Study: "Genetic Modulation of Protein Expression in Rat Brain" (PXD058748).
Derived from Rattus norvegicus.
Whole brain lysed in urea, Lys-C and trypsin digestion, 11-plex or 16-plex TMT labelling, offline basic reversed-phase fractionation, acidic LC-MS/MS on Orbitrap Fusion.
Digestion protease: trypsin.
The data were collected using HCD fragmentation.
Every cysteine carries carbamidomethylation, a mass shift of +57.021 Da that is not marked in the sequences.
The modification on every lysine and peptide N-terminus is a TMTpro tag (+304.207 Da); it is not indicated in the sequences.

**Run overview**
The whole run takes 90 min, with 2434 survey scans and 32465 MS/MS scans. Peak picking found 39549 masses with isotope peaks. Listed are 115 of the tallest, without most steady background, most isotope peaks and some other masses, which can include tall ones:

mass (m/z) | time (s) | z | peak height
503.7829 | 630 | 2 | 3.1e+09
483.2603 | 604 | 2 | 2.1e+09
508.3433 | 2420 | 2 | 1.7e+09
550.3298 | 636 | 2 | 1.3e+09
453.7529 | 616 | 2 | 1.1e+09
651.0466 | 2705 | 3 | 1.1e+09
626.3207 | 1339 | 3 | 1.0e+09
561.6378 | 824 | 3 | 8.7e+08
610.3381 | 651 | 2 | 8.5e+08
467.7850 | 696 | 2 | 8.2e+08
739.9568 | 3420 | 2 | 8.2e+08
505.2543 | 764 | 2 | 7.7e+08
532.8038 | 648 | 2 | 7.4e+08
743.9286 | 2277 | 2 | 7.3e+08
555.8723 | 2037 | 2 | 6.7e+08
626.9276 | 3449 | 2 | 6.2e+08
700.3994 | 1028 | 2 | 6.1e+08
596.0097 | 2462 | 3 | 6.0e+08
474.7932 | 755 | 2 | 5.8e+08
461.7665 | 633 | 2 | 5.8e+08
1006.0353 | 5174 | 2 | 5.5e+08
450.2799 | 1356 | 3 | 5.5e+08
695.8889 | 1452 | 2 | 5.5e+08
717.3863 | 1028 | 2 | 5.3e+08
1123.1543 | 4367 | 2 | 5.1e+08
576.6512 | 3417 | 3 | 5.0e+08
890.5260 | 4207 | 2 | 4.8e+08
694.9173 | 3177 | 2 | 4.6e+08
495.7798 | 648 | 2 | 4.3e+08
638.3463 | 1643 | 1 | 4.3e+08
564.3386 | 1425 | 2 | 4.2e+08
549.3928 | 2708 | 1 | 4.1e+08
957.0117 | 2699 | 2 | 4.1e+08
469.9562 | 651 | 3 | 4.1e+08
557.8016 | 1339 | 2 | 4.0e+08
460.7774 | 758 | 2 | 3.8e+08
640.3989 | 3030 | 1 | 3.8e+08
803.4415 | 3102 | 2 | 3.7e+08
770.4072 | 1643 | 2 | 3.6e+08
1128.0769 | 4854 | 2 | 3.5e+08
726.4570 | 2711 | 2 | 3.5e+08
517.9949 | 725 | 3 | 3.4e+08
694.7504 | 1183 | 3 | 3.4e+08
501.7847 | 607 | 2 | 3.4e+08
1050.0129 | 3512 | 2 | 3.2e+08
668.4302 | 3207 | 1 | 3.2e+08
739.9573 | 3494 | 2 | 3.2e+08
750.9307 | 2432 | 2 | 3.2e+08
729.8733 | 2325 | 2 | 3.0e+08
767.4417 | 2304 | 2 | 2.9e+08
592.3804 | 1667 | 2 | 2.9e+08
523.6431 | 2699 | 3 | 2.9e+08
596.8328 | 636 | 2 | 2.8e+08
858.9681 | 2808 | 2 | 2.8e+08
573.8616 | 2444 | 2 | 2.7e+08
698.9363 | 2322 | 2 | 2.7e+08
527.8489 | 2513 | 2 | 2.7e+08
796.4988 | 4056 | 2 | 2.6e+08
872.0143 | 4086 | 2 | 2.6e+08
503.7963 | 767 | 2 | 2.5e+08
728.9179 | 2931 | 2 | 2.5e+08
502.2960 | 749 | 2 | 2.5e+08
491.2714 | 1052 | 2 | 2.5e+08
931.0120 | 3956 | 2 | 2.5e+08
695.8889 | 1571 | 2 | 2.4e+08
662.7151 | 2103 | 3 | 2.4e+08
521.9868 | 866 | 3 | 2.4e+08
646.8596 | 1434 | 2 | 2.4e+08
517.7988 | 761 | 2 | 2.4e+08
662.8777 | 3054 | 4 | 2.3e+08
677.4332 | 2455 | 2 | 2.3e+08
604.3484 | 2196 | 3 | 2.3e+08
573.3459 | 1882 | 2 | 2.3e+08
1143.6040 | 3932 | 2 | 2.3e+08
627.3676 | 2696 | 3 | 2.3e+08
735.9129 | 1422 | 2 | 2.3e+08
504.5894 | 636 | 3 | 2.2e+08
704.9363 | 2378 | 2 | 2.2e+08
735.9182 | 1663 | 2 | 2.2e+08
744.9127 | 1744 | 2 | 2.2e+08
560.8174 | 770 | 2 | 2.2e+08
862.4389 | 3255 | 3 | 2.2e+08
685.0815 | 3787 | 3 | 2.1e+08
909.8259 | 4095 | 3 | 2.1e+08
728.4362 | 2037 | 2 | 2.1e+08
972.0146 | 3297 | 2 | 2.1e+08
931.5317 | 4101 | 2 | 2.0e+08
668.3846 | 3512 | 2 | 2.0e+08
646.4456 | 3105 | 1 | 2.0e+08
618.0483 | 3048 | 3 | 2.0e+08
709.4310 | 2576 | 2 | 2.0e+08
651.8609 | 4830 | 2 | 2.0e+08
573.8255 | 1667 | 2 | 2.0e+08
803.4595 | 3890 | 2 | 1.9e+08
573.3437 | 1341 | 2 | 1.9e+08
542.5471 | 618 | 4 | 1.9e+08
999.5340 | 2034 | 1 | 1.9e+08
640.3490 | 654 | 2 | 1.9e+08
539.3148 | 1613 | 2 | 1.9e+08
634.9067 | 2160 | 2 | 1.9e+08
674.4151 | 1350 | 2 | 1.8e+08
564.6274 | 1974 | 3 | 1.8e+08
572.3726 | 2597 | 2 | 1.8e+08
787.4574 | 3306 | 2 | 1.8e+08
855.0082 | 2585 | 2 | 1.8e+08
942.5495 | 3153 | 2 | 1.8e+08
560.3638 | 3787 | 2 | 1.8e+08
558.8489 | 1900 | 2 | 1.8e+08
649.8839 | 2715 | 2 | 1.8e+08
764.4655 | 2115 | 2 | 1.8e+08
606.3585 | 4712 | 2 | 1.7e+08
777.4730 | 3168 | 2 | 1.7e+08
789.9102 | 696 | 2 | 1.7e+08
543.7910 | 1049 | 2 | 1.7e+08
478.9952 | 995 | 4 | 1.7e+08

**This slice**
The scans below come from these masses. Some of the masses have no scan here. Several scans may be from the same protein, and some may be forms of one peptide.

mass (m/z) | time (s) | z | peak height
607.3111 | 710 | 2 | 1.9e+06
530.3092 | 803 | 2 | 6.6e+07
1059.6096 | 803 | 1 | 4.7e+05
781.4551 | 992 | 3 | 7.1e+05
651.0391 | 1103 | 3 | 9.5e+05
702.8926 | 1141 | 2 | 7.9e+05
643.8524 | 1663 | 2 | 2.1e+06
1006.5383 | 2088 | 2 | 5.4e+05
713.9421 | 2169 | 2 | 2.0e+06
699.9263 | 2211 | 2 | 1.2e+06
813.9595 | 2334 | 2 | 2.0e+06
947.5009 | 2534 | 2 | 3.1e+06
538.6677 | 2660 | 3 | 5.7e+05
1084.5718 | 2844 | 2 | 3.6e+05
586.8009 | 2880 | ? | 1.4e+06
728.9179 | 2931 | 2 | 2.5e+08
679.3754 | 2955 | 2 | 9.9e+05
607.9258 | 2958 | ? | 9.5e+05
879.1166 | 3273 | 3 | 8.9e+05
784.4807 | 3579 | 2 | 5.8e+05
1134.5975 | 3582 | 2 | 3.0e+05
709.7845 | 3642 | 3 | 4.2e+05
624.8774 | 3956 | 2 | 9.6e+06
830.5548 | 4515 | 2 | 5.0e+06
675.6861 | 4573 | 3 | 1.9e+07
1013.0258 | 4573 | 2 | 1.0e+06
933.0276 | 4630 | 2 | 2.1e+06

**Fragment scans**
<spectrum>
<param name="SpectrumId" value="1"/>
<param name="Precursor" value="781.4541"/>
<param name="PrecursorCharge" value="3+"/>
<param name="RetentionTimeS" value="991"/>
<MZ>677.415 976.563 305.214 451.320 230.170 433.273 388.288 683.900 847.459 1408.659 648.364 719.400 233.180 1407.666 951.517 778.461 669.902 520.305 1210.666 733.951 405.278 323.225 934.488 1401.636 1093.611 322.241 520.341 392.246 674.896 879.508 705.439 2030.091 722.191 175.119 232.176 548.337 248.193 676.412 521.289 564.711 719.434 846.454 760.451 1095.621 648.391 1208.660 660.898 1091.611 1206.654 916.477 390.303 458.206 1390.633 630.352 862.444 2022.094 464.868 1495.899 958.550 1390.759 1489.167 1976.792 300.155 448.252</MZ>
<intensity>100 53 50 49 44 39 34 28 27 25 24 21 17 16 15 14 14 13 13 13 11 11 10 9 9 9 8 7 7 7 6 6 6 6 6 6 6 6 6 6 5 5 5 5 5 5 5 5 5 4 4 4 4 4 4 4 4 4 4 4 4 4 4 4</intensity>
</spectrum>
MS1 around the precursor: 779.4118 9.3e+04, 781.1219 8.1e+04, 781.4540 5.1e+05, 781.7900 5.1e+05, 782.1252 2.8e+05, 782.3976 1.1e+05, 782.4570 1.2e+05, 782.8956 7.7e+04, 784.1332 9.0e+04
Ions assigned:
300.155  internal PTT
305.214  intact tag
405.278  a1+
433.273  b1+
451.320  y1+
520.305  b2+
520.341  internal SK
630.352  b3-H2O+
648.364  b3+
674.896  b7-H2O++
677.415  y3+
683.900  b7++
719.400  b4+
719.434  internal AQSK
760.451  y4-H2O+
778.461  y4+
847.459  b5+
879.508  y5+
916.477  b6-H2O+
934.488  b6+
958.550  y6-H2O+
976.563  y6+
1495.899  y8+
Top hit: QSQAQSKPTTPEK [0.99]

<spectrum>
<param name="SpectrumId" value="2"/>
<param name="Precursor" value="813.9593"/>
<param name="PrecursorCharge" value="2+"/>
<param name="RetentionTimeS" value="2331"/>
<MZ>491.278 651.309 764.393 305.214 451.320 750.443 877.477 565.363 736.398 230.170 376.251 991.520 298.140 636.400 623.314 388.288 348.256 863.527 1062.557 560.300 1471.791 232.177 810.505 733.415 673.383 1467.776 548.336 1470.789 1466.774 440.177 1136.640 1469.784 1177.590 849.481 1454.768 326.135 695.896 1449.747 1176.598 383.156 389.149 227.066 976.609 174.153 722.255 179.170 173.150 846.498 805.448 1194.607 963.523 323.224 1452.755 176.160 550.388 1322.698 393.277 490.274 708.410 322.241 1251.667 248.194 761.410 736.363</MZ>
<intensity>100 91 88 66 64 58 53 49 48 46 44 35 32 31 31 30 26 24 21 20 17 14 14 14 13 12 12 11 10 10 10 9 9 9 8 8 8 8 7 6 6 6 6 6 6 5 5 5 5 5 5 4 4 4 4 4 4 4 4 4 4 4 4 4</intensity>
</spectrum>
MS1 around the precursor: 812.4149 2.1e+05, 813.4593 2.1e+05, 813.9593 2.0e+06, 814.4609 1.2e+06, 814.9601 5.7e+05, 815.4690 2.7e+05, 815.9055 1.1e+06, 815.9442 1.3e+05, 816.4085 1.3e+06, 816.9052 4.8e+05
Ions assigned:
305.214  intact tag
348.256  a1+
376.251  b1+
389.149  internal DCI
451.320  y1+
491.278  b2+
548.336  y2-NH3+
565.363  y2+
623.314  a3+
636.400  y3+
651.309  b3+
733.415  y4-NH3+
736.398  a4+
750.443  y4+
764.393  b4+
805.448  prec-NH3++
846.498  y5-NH3+
849.481  a5+
863.527  y5+
877.477  b5+
963.523  a6+
976.609  y6+
991.520  b6+
1062.557  b7+
1136.640  y7+
1176.598  b8+
1251.667  y8+
Top hit: ADCIINANK [0.99]

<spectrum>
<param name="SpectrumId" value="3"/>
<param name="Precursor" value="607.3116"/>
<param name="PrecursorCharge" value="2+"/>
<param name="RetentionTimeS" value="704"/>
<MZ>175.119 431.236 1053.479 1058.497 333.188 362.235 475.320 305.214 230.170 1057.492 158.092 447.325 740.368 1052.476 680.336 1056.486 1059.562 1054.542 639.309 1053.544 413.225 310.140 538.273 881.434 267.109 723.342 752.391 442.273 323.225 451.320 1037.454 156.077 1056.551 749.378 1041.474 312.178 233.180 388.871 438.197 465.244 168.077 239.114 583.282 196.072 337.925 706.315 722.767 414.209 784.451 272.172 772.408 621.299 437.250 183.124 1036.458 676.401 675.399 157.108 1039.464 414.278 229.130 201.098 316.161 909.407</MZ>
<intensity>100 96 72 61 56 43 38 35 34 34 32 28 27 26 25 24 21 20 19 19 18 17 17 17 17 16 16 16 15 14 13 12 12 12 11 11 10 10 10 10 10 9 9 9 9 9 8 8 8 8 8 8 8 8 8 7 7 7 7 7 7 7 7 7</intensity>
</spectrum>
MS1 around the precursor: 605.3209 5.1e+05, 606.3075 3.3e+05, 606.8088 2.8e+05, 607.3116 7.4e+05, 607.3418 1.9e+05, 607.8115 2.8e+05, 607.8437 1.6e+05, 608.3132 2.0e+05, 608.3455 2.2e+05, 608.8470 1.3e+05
Ions assigned:
157.108  y1-H2O+
158.092  y1-NH3+
175.119  y1+
229.130  y2-NH3+
305.214  intact tag
316.161  y3-NH3+
333.188  y3+
437.250  a1+
465.244  b1+
621.299  b3-H2O+
639.309  b3+
749.378  y7+
752.391  b4+
881.434  b5+
Top hit: CSSLESAR [0.95]

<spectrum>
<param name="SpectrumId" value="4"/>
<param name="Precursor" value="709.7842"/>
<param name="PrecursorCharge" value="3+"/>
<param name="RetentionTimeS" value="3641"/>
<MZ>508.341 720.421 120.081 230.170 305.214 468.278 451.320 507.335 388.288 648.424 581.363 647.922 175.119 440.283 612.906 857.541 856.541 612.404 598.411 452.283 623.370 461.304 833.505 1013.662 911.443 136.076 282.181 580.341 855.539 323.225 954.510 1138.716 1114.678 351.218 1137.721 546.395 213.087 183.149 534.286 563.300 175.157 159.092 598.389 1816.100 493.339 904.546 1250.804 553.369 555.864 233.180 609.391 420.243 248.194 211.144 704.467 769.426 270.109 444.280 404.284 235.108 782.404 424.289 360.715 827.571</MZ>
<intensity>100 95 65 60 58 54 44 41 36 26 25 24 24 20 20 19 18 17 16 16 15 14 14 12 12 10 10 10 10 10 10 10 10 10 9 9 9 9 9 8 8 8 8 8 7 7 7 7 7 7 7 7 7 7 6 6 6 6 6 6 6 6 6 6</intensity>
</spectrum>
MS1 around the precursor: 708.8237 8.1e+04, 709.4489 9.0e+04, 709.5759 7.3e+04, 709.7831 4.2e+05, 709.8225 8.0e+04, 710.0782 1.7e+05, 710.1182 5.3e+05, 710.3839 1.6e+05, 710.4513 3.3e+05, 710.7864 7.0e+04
Ions assigned:
136.076  Y immonium
183.149  internal PI-CO
211.144  internal PI
213.087  internal PD
270.109  internal PDG
282.181  internal PIA
305.214  intact tag
360.715  y4++
440.283  a1+
451.320  y1+
468.278  b1+
507.335  b3++
508.341  y2+
546.395  internal IK
553.369  a2+
555.864  b4++
581.363  b2+
612.404  b5++
612.906  b5++ M+1
623.370  y3+
647.922  b6++
648.424  b6++ M+1
704.467  b7++
720.421  y4+
833.505  y5+
904.546  y6+
1013.662  b3+
1114.678  y8+
Top hit: YIKPIALPDGK [0.99]

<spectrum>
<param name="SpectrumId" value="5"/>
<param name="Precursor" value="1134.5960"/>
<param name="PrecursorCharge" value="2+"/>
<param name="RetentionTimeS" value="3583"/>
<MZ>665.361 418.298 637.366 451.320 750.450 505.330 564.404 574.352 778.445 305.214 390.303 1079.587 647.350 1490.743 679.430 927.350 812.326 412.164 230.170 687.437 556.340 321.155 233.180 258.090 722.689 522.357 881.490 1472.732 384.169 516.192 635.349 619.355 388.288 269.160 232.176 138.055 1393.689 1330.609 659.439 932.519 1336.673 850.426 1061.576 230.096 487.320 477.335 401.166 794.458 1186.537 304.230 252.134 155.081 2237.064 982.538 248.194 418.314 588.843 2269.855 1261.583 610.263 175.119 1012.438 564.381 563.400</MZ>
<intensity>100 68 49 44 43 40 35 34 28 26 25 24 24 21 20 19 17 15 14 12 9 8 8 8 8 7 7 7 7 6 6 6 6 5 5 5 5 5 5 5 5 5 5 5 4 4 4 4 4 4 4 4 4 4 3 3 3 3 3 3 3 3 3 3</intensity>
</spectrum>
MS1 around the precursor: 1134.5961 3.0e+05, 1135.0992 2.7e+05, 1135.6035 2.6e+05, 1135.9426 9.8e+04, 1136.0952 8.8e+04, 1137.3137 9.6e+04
Ions assigned:
155.081  internal PG
230.096  internal PC-CO
252.134  internal PGP
258.090  internal PC
305.214  intact tag
390.303  a1+
401.166  internal PTSD
412.164  internal PGPC
418.298  b1+
451.320  y1+
477.335  a2+
487.320  b2-H2O+
505.330  b2+
516.192  internal PTSDD
564.404  y2+
610.263  internal PGPCPT
637.366  a3+
647.350  b3-H2O+
665.361  b3+
679.430  y3+
750.450  a4+
778.445  b4+
794.458  y4+
881.490  y5+
932.519  b6+
982.538  y6+
1061.576  y7-H2O+
1079.587  y7+
1336.673  y9+
1393.689  y10+
1472.732  y11-H2O+
1490.743  y11+
Top hit: LSCIPGPCPTSDDLK [0.99]

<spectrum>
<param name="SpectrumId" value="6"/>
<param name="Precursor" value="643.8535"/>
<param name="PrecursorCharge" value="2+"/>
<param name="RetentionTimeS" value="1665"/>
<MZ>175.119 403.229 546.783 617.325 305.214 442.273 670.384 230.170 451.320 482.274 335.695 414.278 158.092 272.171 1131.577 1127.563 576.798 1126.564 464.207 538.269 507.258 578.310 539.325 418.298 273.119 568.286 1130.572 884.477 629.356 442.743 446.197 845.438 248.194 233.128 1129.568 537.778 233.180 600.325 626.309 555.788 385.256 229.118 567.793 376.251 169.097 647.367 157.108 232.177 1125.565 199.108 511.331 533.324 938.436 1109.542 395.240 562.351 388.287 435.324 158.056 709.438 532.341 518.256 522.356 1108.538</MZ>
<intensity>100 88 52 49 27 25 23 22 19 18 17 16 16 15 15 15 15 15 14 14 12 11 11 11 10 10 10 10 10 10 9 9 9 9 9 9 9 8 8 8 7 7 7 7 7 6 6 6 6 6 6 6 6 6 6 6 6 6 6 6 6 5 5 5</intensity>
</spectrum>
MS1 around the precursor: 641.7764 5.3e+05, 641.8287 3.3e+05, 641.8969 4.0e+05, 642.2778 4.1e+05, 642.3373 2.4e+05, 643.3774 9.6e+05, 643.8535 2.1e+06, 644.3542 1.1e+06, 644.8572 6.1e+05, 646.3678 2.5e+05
Ions assigned:
157.108  y1-H2O+
158.092  y1-NH3+
175.119  y1+
273.119  y2-NH3+
305.214  intact tag
403.229  y3+
414.278  a1+
442.273  b1+
442.743  b5++
518.256  y4+
617.325  y5+
670.384  b3+
845.438  y7+
884.477  b5+
Top hit: HLDVDLDR [0.98]

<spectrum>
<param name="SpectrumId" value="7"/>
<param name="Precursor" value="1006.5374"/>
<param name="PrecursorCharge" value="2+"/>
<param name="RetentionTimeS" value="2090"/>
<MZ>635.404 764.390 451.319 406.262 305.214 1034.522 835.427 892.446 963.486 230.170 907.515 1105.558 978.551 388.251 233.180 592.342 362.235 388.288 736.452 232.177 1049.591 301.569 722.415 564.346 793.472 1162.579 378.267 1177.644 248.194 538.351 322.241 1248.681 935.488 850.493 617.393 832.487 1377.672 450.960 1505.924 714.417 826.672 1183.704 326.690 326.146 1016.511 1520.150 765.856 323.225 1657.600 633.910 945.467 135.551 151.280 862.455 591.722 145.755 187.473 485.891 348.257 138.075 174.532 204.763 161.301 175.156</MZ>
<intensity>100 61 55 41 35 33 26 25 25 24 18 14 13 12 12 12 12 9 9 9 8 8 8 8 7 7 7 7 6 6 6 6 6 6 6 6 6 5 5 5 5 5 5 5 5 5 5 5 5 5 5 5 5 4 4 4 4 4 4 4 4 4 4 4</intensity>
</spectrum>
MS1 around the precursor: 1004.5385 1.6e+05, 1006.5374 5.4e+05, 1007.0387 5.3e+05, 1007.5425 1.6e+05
Ions assigned:
305.214  intact tag
378.267  a1+
406.262  b1+
451.319  y1+
538.351  y2+
564.346  a2+
592.342  b2+
617.393  y3-H2O+
635.404  y3+
736.452  y4+
764.390  b4+
793.472  y5+
832.487  y6-H2O+
835.427  b5+
850.493  y6+
892.446  b6+
907.515  y7+
935.488  a7+
945.467  b7-H2O+
963.486  b7+
978.551  y8+
1016.511  b8-H2O+
1034.522  b8+
1049.591  y9+
1105.558  b9+
1162.579  b10+
1177.644  y11+
1248.681  y12+
1377.672  b13+
Top hit: TWGDAGAAAGGGTPSK [0.99]

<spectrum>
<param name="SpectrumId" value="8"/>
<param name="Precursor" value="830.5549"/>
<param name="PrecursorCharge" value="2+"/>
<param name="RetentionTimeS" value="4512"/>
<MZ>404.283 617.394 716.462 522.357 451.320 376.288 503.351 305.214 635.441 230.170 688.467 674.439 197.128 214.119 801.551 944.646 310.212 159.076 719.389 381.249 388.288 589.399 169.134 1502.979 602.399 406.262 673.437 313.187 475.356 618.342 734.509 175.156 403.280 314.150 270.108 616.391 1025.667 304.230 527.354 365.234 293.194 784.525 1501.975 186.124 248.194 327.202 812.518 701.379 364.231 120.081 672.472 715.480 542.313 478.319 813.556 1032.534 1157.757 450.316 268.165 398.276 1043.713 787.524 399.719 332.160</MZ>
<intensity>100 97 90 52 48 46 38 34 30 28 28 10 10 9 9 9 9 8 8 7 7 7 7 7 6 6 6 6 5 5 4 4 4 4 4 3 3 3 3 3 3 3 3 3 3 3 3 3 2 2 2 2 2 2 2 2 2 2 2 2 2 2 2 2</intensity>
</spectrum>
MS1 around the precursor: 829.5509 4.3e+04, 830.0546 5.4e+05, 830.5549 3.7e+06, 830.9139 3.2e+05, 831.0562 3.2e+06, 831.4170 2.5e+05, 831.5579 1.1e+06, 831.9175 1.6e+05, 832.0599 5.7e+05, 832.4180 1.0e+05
Ions assigned:
169.134  internal PV-CO
186.124  internal VN-CO
197.128  internal PV
214.119  internal VN
305.214  intact tag
310.212  internal VIP
313.187  internal VNV
327.202  internal NVI
376.288  a1+
381.249  internal PVIA
404.283  b1+
451.320  y1+
475.356  a2+
503.351  b2+
522.357  y2+
589.399  a3+
617.394  b3+
635.441  y3+
688.467  a4+
716.462  b4+
734.509  y4+
812.518  b5-NH3+
944.646  y6+
1025.667  b7+
1043.713  y7+
1157.757  y8+
Top hit: VVNVIPVIAK [0.99]

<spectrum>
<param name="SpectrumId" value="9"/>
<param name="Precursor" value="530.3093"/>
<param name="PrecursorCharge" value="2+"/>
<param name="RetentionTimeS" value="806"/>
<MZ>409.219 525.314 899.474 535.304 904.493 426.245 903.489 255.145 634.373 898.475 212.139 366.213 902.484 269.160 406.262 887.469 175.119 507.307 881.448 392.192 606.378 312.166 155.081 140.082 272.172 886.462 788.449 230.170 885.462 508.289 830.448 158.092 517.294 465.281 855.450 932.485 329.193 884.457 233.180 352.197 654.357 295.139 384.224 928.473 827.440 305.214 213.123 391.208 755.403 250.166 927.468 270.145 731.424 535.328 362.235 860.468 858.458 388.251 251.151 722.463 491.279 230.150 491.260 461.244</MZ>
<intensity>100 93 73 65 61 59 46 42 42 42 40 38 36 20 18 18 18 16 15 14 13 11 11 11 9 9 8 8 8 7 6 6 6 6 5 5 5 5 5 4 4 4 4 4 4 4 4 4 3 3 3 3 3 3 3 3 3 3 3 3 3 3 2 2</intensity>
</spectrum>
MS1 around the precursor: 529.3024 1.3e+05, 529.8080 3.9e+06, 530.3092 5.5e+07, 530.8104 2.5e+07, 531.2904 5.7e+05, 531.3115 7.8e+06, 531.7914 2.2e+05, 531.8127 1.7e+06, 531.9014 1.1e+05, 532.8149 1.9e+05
Ions assigned:
155.081  internal PG
158.092  y1-NH3+
175.119  y1+
255.145  y2-NH3+
272.172  y2+
305.214  intact tag
312.166  y3-NH3+
329.193  y3+
406.262  b1+
409.219  y4-NH3+
426.245  y4+
507.307  a2+
508.289  y5-NH3+
517.294  b2-H2O+
525.314  y5+
535.304  b2+
606.378  a3+
634.373  b3+
654.357  y6+
731.424  b4+
788.449  b5+
Top hit: TEVPGPR [0.99]

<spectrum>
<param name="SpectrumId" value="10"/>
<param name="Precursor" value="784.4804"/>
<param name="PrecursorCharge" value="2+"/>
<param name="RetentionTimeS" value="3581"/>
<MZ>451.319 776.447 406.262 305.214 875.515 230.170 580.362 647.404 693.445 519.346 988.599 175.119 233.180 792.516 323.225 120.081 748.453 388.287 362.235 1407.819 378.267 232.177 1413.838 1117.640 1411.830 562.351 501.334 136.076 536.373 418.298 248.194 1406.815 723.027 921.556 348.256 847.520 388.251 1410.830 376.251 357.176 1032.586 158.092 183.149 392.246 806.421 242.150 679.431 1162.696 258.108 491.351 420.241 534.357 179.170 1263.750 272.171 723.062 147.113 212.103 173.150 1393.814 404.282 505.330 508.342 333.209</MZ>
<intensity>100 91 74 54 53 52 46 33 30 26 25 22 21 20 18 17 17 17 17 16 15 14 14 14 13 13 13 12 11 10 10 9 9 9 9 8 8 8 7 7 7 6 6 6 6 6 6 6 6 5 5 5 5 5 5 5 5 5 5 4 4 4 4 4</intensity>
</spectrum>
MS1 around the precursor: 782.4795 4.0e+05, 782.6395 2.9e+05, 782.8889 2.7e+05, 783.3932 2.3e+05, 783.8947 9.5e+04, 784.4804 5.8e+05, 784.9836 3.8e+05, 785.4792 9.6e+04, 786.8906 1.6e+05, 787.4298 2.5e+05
Ions assigned:
242.150  internal LQ
258.108  internal QE
305.214  intact tag
357.176  internal QEV
378.267  a1+
388.251  y4-NH3++
406.262  b1+
451.319  y1+
491.351  a2+
501.334  b2-H2O+
519.346  b2+
562.351  y2-H2O+
580.362  y2+
647.404  b3+
693.445  y3+
748.453  a4+
776.447  b4+
792.516  y4+
847.520  a5+
875.515  b5+
921.556  y5+
988.599  b6+
1032.586  y6-NH3+
1117.640  b7+
1162.696  y7+
Top hit: TLQEVLEK [0.99]

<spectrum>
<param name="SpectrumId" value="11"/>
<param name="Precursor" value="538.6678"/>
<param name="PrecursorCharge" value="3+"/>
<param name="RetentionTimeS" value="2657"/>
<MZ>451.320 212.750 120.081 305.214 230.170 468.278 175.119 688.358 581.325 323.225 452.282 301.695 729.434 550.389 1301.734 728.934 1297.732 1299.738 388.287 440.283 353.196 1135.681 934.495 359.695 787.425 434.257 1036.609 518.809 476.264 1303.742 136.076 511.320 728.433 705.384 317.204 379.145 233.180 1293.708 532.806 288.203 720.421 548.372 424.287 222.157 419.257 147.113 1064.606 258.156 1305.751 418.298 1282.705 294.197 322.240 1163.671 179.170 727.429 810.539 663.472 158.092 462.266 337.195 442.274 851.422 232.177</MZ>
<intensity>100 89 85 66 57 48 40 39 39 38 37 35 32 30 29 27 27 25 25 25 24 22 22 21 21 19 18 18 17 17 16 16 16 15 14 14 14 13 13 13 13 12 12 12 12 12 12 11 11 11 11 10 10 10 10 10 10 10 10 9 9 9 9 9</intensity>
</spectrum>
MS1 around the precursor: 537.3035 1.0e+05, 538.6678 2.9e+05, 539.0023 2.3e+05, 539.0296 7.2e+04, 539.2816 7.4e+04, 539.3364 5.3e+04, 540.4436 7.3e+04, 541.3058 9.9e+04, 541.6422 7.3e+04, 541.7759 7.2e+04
Ions assigned:
120.081  F immonium
305.214  intact tag
353.196  b3++
434.257  b1+
451.320  y1+
476.264  b5++
532.806  b6++
550.389  y2+
663.472  y3+
688.358  b3-NH3+
705.384  b3+
787.425  b4-NH3+
810.539  y4+
934.495  b5-NH3+
1036.609  a6+
1064.606  b6+
1135.681  a7+
1163.671  b7+
Top hit: ERDVFLVK [0.85]

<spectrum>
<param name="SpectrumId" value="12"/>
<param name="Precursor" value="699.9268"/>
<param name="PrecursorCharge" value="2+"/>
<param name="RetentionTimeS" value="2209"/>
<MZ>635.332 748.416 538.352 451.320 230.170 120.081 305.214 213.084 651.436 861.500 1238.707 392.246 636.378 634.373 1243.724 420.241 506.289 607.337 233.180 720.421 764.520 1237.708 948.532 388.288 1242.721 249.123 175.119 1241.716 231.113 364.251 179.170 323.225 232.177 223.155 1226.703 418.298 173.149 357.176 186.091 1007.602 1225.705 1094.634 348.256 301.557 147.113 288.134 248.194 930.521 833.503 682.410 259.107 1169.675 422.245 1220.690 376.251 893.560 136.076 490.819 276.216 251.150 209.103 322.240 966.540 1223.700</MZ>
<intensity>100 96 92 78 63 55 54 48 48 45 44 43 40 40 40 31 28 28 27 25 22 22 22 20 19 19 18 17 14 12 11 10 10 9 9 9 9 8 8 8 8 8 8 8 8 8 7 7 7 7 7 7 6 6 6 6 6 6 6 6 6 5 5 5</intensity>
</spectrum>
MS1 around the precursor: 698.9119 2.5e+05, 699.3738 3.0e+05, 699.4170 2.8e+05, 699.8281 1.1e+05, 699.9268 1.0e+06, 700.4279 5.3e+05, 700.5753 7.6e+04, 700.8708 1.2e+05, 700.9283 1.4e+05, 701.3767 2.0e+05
Ions assigned:
305.214  intact tag
357.176  internal NEL
364.251  a1+
392.246  b1+
451.320  y1+
506.289  b2+
538.352  y2+
607.337  a3+
635.332  b3+
651.436  y3+
720.421  a4+
748.416  b4+
764.520  y4+
833.503  a5+
861.500  b5+
893.560  y5+
930.521  b6-H2O+
948.532  b6+
1007.602  y6+
Top hit: SNELLSK [0.99]

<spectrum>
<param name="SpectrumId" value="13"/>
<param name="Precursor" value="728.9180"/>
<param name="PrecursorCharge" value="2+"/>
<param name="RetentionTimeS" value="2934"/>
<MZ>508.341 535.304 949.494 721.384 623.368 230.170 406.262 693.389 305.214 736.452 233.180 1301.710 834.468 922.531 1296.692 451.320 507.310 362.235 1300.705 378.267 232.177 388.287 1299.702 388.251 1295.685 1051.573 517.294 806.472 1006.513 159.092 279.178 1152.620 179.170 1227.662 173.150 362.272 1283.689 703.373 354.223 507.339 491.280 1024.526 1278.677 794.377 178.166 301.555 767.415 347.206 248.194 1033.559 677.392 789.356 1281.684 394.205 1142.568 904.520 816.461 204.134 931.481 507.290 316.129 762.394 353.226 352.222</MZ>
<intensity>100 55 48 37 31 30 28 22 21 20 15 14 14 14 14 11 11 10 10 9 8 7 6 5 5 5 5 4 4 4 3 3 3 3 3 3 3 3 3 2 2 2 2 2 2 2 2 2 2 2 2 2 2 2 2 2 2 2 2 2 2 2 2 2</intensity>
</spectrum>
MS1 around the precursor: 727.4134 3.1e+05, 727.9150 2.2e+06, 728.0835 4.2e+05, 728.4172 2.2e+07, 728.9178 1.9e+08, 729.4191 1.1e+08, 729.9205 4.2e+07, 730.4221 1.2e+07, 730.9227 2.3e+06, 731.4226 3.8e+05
Ions assigned:
159.092  W immonium
305.214  intact tag
316.129  internal EW
378.267  a1+
406.262  b1+
451.320  y1+
507.310  a2+
508.341  y2+
517.294  b2-H2O+
535.304  b2+
623.368  y3+
693.389  a3+
703.373  b3-H2O+
721.384  b3+
736.452  y4+
806.472  a4+
816.461  b4-H2O+
834.468  b4+
904.520  y5-H2O+
922.531  y5+
931.481  b5-H2O+
949.494  b5+
1006.513  b6+
1033.559  y6-H2O+
1051.573  y6+
Top hit: TEWLDGK [0.99]

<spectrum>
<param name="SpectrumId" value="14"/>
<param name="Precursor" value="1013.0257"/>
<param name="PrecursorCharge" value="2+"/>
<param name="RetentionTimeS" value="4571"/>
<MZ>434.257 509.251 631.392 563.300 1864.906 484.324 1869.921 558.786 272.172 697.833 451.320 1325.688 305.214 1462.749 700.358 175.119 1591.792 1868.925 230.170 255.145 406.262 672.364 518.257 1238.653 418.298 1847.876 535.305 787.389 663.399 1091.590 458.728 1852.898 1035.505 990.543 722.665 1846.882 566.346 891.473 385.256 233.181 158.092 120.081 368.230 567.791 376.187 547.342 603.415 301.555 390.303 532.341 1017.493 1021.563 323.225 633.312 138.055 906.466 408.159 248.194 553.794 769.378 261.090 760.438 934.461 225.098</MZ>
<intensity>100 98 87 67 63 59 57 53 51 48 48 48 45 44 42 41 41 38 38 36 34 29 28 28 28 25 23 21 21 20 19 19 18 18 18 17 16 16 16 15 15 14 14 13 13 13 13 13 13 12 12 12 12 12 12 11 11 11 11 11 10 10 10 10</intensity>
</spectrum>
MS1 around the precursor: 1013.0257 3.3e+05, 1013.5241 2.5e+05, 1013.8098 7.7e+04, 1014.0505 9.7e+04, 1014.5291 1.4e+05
Ions assigned:
120.081  F immonium
158.092  y1-NH3+
175.119  y1+
225.098  internal HS
255.145  y2-NH3+
261.090  internal ME
272.172  y2+
305.214  intact tag
368.230  y3-NH3+
376.187  internal EFV
385.256  y3+
406.262  a1+
408.159  internal MEF
434.257  b1+
484.324  y4+
535.305  a2+
558.786  b7-H2O++
563.300  b2+
567.791  b7++
631.392  y5+
633.312  b8++
672.364  a3+
697.833  b9++
700.358  b3+
760.438  y6+
769.378  b4-H2O+
787.389  b4+
891.473  y7+
906.466  a5+
934.461  b5+
990.543  y8+
1017.493  b6-H2O+
1035.505  b6+
1091.590  y9+
1238.653  y10+
1325.688  y11+
1462.749  y12+
1591.792  y13+
Top hit: EEHSFTVMEFVLPR [0.99]

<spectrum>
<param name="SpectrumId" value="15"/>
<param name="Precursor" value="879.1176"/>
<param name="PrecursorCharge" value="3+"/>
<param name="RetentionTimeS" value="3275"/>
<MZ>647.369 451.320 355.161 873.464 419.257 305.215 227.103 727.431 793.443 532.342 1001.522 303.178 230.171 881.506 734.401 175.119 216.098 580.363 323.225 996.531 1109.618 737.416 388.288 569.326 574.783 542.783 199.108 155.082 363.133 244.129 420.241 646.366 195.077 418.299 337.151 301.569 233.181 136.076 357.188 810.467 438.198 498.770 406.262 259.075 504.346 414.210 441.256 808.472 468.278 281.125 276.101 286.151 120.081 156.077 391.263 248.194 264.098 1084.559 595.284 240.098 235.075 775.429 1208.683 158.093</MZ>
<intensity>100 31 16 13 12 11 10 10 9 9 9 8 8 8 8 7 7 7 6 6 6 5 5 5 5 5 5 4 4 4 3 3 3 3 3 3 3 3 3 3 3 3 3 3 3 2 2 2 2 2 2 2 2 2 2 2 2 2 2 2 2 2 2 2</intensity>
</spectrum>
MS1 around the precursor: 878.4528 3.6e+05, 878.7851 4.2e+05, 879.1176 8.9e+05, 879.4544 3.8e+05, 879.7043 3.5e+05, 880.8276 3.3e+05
Ions assigned:
120.081  F immonium
199.108  internal PE-CO
216.098  internal SQ
227.103  internal PE
235.075  internal M(+15.99)S
276.101  internal QM(+15.99)
305.215  intact tag
337.151  internal PEQ-H2O
355.161  internal PEQ
363.133  internal QM(+15.99)S
391.263  a1+
419.257  b1+
451.320  y1+
504.346  a2+
532.342  b2+
580.363  y2+
647.369  b3+
727.431  y3+
810.467  y4-CH4SO+
873.464  b5+
881.506  y5-CH4SO+
996.531  y6-CH4SO+
1001.522  b6+
1084.559  b7-CH4SO+
1109.618  y7-CH4SO+
1208.683  y8-CH4SO+
Top hit: NLDPEQM(+15.99)SQVLDAM(+15.99)FEK [0.90]

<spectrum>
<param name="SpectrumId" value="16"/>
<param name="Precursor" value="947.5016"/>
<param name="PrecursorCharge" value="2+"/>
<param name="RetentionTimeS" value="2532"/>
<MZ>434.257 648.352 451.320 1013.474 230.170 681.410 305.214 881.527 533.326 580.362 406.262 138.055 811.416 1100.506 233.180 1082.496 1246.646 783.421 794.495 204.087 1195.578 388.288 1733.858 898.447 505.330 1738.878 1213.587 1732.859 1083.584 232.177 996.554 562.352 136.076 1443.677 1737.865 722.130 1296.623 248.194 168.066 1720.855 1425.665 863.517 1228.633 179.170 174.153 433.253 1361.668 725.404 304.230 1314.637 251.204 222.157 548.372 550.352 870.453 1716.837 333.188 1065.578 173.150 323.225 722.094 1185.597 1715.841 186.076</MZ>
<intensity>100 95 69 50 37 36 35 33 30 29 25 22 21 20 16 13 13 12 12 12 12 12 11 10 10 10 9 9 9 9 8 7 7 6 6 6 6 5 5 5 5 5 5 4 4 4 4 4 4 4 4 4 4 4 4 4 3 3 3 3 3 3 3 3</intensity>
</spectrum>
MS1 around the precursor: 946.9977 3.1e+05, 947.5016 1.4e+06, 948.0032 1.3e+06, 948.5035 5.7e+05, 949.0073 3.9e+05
Ions assigned:
136.076  Y immonium
305.214  intact tag
406.262  a1+
434.257  b1+
451.320  y1+
505.330  a2+
533.326  b2+
562.352  y2-H2O+
580.362  y2+
648.352  b3+
681.410  y3+
783.421  a4+
794.495  y4+
811.416  b4+
863.517  y5-H2O+
870.453  a5+
881.527  y5+
898.447  b5+
996.554  y6+
1013.474  b6+
1065.578  y7-H2O+
1082.496  b7-H2O+
1083.584  y7+
1100.506  b7+
1185.597  a8+
1195.578  b8-H2O+
1213.587  b8+
1228.633  y8-H2O+
1246.646  y8+
1296.623  b9-H2O+
1314.637  b9+
1361.668  y9+
1425.665  b10-H2O+
1443.677  b10+
Top hit: EVDYSDSLTEK [0.99]

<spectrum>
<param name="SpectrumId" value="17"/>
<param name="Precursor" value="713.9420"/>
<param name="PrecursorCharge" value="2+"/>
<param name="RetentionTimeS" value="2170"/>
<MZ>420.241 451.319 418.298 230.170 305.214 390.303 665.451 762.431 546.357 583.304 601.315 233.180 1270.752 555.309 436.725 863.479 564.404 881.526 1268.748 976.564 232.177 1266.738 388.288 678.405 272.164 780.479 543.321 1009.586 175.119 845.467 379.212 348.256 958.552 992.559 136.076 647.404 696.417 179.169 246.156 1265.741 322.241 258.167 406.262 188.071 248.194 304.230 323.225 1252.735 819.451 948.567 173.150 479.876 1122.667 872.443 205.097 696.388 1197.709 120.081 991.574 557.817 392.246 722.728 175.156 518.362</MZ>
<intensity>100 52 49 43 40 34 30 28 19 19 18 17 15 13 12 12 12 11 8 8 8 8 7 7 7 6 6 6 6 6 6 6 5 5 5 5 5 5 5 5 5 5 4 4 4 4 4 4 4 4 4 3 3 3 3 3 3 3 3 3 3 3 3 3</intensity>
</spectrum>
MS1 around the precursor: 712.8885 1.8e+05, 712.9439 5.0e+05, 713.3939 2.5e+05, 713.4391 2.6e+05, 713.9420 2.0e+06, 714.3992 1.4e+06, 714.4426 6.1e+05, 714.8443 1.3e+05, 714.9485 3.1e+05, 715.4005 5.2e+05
Ions assigned:
305.214  intact tag
390.303  a1+
418.298  b1+
451.319  y1+
518.362  a2+
546.357  b2+
564.404  y2+
647.404  b3+
665.451  y3+
762.431  b4+
780.479  y4+
845.467  b5-H2O+
863.479  b5+
881.526  y5+
948.567  a6+
958.552  b6-H2O+
976.564  b6+
991.574  y6-H2O+
992.559  y6-NH3+
1009.586  y6+
Top hit: IQTDTIK [0.99]

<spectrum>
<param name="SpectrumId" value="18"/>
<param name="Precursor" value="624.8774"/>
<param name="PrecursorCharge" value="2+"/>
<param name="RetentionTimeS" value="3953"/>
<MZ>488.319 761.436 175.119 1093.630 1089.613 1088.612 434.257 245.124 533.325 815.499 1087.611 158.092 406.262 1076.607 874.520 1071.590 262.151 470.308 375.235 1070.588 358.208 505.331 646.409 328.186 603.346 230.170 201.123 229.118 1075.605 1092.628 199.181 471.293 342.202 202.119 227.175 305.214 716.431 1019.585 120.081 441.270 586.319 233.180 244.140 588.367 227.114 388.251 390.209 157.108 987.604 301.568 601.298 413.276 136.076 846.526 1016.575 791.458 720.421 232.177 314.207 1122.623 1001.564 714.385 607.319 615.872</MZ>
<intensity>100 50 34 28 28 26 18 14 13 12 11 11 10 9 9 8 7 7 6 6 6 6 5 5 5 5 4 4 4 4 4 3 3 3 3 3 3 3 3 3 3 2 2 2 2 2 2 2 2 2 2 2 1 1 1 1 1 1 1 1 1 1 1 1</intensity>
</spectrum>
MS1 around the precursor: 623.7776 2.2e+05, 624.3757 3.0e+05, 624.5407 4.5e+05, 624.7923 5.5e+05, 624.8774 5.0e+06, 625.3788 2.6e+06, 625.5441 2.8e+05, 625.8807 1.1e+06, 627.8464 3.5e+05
Ions assigned:
157.108  y1-H2O+
158.092  y1-NH3+
175.119  y1+
199.181  internal LL-CO
201.123  internal LS
227.175  internal LL
229.118  internal DL
244.140  y2-H2O+
245.124  y2-NH3+
262.151  y2+
305.214  intact tag
314.207  internal LLS
342.202  internal LDL
358.208  y3-NH3+
375.235  y3+
470.308  y4-H2O+
471.293  y4-NH3+
488.319  y4+
505.331  a2+
533.325  b2+
586.319  y5-NH3+
603.346  y5+
615.872  prec-H2O++
646.409  b3+
716.431  y6+
761.436  b4+
846.526  a5+
874.520  b5+
987.604  b6+
Top hit: IDLDLLSR [0.99]

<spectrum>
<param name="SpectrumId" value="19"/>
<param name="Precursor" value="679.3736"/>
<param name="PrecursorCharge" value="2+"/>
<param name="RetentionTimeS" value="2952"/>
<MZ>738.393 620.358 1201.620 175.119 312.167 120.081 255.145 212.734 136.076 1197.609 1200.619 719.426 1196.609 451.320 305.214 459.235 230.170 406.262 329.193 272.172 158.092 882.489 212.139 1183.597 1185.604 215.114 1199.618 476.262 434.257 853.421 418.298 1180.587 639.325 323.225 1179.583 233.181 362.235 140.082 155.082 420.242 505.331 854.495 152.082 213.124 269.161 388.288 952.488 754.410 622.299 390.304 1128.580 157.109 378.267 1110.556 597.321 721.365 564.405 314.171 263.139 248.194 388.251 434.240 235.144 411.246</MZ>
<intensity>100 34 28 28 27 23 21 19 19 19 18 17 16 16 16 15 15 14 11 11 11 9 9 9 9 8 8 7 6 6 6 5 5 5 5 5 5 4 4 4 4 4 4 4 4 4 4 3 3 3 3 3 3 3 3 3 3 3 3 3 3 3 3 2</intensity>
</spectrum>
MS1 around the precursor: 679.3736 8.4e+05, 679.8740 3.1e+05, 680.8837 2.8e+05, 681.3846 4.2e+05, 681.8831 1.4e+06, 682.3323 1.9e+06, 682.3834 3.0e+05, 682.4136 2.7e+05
Ions assigned:
120.081  F immonium
136.076  Y immonium
155.082  internal GP
157.109  y1-H2O+
158.092  y1-NH3+
175.119  y1+
235.144  internal VY-CO
255.145  y2-NH3+
263.139  internal VY
272.172  y2+
305.214  intact tag
312.167  y3-NH3+
314.171  internal VDV
329.193  y3+
378.267  a1+
406.262  b1+
459.235  y4-NH3+
476.262  y4+
505.331  b2+
620.358  b3+
622.299  y5-NH3+
639.325  y5+
719.426  b4+
721.365  y6-NH3+
738.393  y6+
853.421  y7+
854.495  a5+
882.489  b5+
952.488  y8+
Top hit: TVDVYFGPR [0.99]

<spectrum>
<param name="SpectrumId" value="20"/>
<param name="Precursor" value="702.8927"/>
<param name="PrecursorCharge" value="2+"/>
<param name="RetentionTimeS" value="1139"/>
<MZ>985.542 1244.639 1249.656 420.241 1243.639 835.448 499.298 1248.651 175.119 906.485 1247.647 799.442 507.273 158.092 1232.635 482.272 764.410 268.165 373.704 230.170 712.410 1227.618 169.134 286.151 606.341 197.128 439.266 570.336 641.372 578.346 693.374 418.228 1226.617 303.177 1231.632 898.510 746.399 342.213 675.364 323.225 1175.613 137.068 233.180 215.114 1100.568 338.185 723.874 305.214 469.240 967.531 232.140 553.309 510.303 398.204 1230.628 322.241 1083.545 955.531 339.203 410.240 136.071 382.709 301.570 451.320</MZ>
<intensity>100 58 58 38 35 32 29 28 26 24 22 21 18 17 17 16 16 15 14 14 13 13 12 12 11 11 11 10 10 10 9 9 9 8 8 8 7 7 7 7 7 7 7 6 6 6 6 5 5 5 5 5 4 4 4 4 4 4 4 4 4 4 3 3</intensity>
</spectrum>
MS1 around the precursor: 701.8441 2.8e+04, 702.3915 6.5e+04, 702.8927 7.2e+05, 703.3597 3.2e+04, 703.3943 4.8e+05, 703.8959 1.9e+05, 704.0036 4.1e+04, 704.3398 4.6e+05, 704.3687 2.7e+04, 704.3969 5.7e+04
Ions assigned:
158.092  y1-NH3+
169.134  internal PV-CO
175.119  y1+
197.128  internal PV
215.114  y2-NH3+
232.140  y2+
268.165  internal APV
286.151  y3-NH3+
303.177  y3+
305.214  intact tag
339.203  internal AAPV
420.241  b1+
482.272  y5-NH3+
499.298  y5+
507.273  b2+
553.309  y6-NH3+
570.336  y6+
578.346  a3+
606.341  b3+
641.372  y7+
675.364  b4-H2O+
693.374  b4+
712.410  y8+
746.399  b5-H2O+
764.410  b5+
799.442  y9+
835.448  b6+
898.510  y10+
906.485  b7+
967.531  y11-H2O+
985.542  y11+
Top hit: DSVSAAAPVAGR [0.99]

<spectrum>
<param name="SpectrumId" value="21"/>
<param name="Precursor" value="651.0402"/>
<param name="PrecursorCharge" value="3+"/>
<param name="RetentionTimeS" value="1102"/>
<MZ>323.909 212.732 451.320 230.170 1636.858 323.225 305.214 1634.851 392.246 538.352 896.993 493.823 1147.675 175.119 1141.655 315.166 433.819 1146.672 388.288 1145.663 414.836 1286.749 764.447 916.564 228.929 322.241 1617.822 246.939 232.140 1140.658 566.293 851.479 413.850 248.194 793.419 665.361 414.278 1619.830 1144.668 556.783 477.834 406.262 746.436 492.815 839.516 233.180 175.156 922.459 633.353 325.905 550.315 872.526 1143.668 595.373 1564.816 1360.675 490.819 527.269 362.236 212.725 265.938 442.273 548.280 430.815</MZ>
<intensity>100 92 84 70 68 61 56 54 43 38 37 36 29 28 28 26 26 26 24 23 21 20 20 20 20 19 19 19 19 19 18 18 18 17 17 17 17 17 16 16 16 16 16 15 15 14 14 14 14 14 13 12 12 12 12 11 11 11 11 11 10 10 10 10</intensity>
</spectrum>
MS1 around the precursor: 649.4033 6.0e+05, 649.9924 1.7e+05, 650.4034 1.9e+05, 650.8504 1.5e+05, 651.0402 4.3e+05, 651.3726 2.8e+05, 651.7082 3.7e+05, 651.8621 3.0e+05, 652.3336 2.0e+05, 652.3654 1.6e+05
Ions assigned:
305.214  intact tag
406.262  b1+
451.320  y1+
548.280  b2-H2O+
566.293  b2+
665.361  b3+
793.419  b4+
916.564  y5+
922.459  b5+
1141.655  y7-NH3+
1286.749  y8+
Top hit: TCVQEITAHRK [0.99]

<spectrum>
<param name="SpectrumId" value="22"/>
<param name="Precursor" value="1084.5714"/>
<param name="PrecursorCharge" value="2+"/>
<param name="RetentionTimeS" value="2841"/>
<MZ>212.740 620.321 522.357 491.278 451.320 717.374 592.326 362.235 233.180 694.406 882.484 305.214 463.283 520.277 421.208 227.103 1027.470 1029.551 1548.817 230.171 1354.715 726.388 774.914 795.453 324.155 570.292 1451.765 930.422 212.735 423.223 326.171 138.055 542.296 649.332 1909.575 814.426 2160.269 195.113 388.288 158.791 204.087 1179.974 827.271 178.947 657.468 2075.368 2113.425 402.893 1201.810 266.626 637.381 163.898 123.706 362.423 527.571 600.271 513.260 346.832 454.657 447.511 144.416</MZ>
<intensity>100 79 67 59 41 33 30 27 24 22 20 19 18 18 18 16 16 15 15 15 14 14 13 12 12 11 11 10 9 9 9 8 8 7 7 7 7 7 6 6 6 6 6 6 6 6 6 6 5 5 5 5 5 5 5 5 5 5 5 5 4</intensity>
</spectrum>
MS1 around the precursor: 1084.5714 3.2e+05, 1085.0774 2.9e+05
Ions assigned:
195.113  internal PP
227.103  internal EP
305.214  intact tag
324.155  internal EPP
326.171  internal PEV
362.235  b1+
421.208  internal EPPP
423.223  internal PPEV
451.320  y1+
463.283  a2+
491.278  b2+
520.277  internal PPPEV
522.357  y2+
570.292  internal PPEVF
592.326  a3+
620.321  b3+
637.381  y3+
694.406  y4+
717.374  b4+
726.388  y11++
774.914  y12++
795.453  y5+
814.426  b5+
882.484  y6+
1029.551  y7+
1354.715  y10+
1451.765  y11+
1548.817  y12+
Top hit: GEEPPPEVFSTGDAK [0.99]

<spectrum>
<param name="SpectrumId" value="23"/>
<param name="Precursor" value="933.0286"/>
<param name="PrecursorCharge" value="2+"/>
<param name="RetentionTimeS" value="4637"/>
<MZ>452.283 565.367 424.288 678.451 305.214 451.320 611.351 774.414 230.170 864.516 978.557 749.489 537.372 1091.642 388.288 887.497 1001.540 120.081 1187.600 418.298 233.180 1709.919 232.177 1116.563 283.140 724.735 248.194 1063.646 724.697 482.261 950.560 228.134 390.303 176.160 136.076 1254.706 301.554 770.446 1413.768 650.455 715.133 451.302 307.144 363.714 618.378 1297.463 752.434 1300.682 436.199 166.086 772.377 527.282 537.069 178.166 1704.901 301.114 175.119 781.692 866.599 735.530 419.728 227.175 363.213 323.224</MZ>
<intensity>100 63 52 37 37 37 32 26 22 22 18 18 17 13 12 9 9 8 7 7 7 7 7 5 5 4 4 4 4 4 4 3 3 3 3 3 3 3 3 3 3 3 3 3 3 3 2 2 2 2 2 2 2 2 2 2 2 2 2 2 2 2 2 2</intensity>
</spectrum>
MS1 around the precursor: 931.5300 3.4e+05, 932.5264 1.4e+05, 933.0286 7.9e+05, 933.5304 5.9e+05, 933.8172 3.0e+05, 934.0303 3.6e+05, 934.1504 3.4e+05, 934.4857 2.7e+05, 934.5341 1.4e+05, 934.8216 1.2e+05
Ions assigned:
120.081  F immonium
136.076  Y immonium
227.175  internal LL
228.134  internal NL
301.114  internal ADN
305.214  intact tag
424.288  a1+
451.320  y1+
452.283  b1+
537.372  a2+
565.367  b2+
611.351  y2+
650.455  a3+
678.451  b3+
749.489  b4+
774.414  y3+
864.516  b5+
887.497  y4+
950.560  a6+
978.557  b6+
1001.540  y5+
1063.646  a7+
1091.642  b7+
1116.563  y6+
1187.600  y7+
1254.706  b8+
1300.682  y8+
1413.768  y9+
Top hit: FLLADNLYCK [0.99]

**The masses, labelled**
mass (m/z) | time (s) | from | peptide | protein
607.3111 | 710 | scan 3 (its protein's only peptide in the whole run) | CSSLESAR | Hecw2 (rests on one peptide)
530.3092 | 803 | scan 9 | TEVPGPR | Abat
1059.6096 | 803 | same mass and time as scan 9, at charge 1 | TEVPGPR | Abat
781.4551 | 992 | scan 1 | QSQAQSKPTTPEK | Arfgef2
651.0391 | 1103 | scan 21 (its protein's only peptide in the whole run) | TCVQEITAHRK | Strn4 (rests on one peptide)
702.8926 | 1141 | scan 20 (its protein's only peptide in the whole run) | DSVSAAAPVAGR | Arhgap17 (rests on one peptide)
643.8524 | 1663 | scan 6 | HLDVDLDR | Arfgef2
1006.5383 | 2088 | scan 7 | TWGDAGAAAGGGTPSK | Prkar2b
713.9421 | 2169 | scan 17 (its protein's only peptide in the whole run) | IQTDTIK | Golm2 (rests on one peptide)
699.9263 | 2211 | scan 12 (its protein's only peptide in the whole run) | SNELLSK | Serac1 (rests on one peptide)
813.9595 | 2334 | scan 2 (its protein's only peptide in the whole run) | ADCIINANK | Afm (rests on one peptide)
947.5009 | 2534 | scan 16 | EVDYSDSLTEK | Smarca4
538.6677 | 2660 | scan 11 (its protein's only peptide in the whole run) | ERDVFLVK | Ash2l (rests on one peptide)
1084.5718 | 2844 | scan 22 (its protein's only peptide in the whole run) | GEEPPPEVFSTGDAK | Arid1b (rests on one peptide)
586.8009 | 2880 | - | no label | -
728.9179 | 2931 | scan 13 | TEWLDGK | Ppia
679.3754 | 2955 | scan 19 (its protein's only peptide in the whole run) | TVDVYFGPR | Kirrel3 (rests on one peptide)
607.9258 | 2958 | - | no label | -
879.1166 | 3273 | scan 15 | NLDPEQM(+15.99)SQVLDAM(+15.99)FEK | Prkar2b
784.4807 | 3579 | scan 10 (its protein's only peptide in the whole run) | TLQEVLEK | Mturn (rests on one peptide)
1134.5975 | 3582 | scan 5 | LSCIPGPCPTSDDLK | Bltp1
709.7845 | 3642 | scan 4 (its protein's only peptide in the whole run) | YIKPIALPDGK | Dzank1 (rests on one peptide)
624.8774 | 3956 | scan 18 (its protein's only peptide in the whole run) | IDLDLLSR | Aff2 (rests on one peptide)
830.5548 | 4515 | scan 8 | VVNVIPVIAK | Septin3
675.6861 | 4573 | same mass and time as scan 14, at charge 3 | EEHSFTVMEFVLPR | Mug1 (or a close relative)
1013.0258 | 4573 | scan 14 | EEHSFTVMEFVLPR | Mug1 (or a close relative)
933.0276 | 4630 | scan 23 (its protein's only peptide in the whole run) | FLLADNLYCK | Vbp1 (rests on one peptide)

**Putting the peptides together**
- Scans 1 and 6: 2 peptides of Brefeldin A-inhibited guanine nucleotide-exchange protein 2 (Arfgef2, Q7TSU1). These scans cover residues 235-247 and 1509-1516 of its 1791 residues.
- Scans 7 and 15: 2 peptides of cAMP-dependent protein kinase type II-beta regulatory subunit (Prkar2b, P12369). These scans cover residues 57-72 and 155-171 of its 416 residues.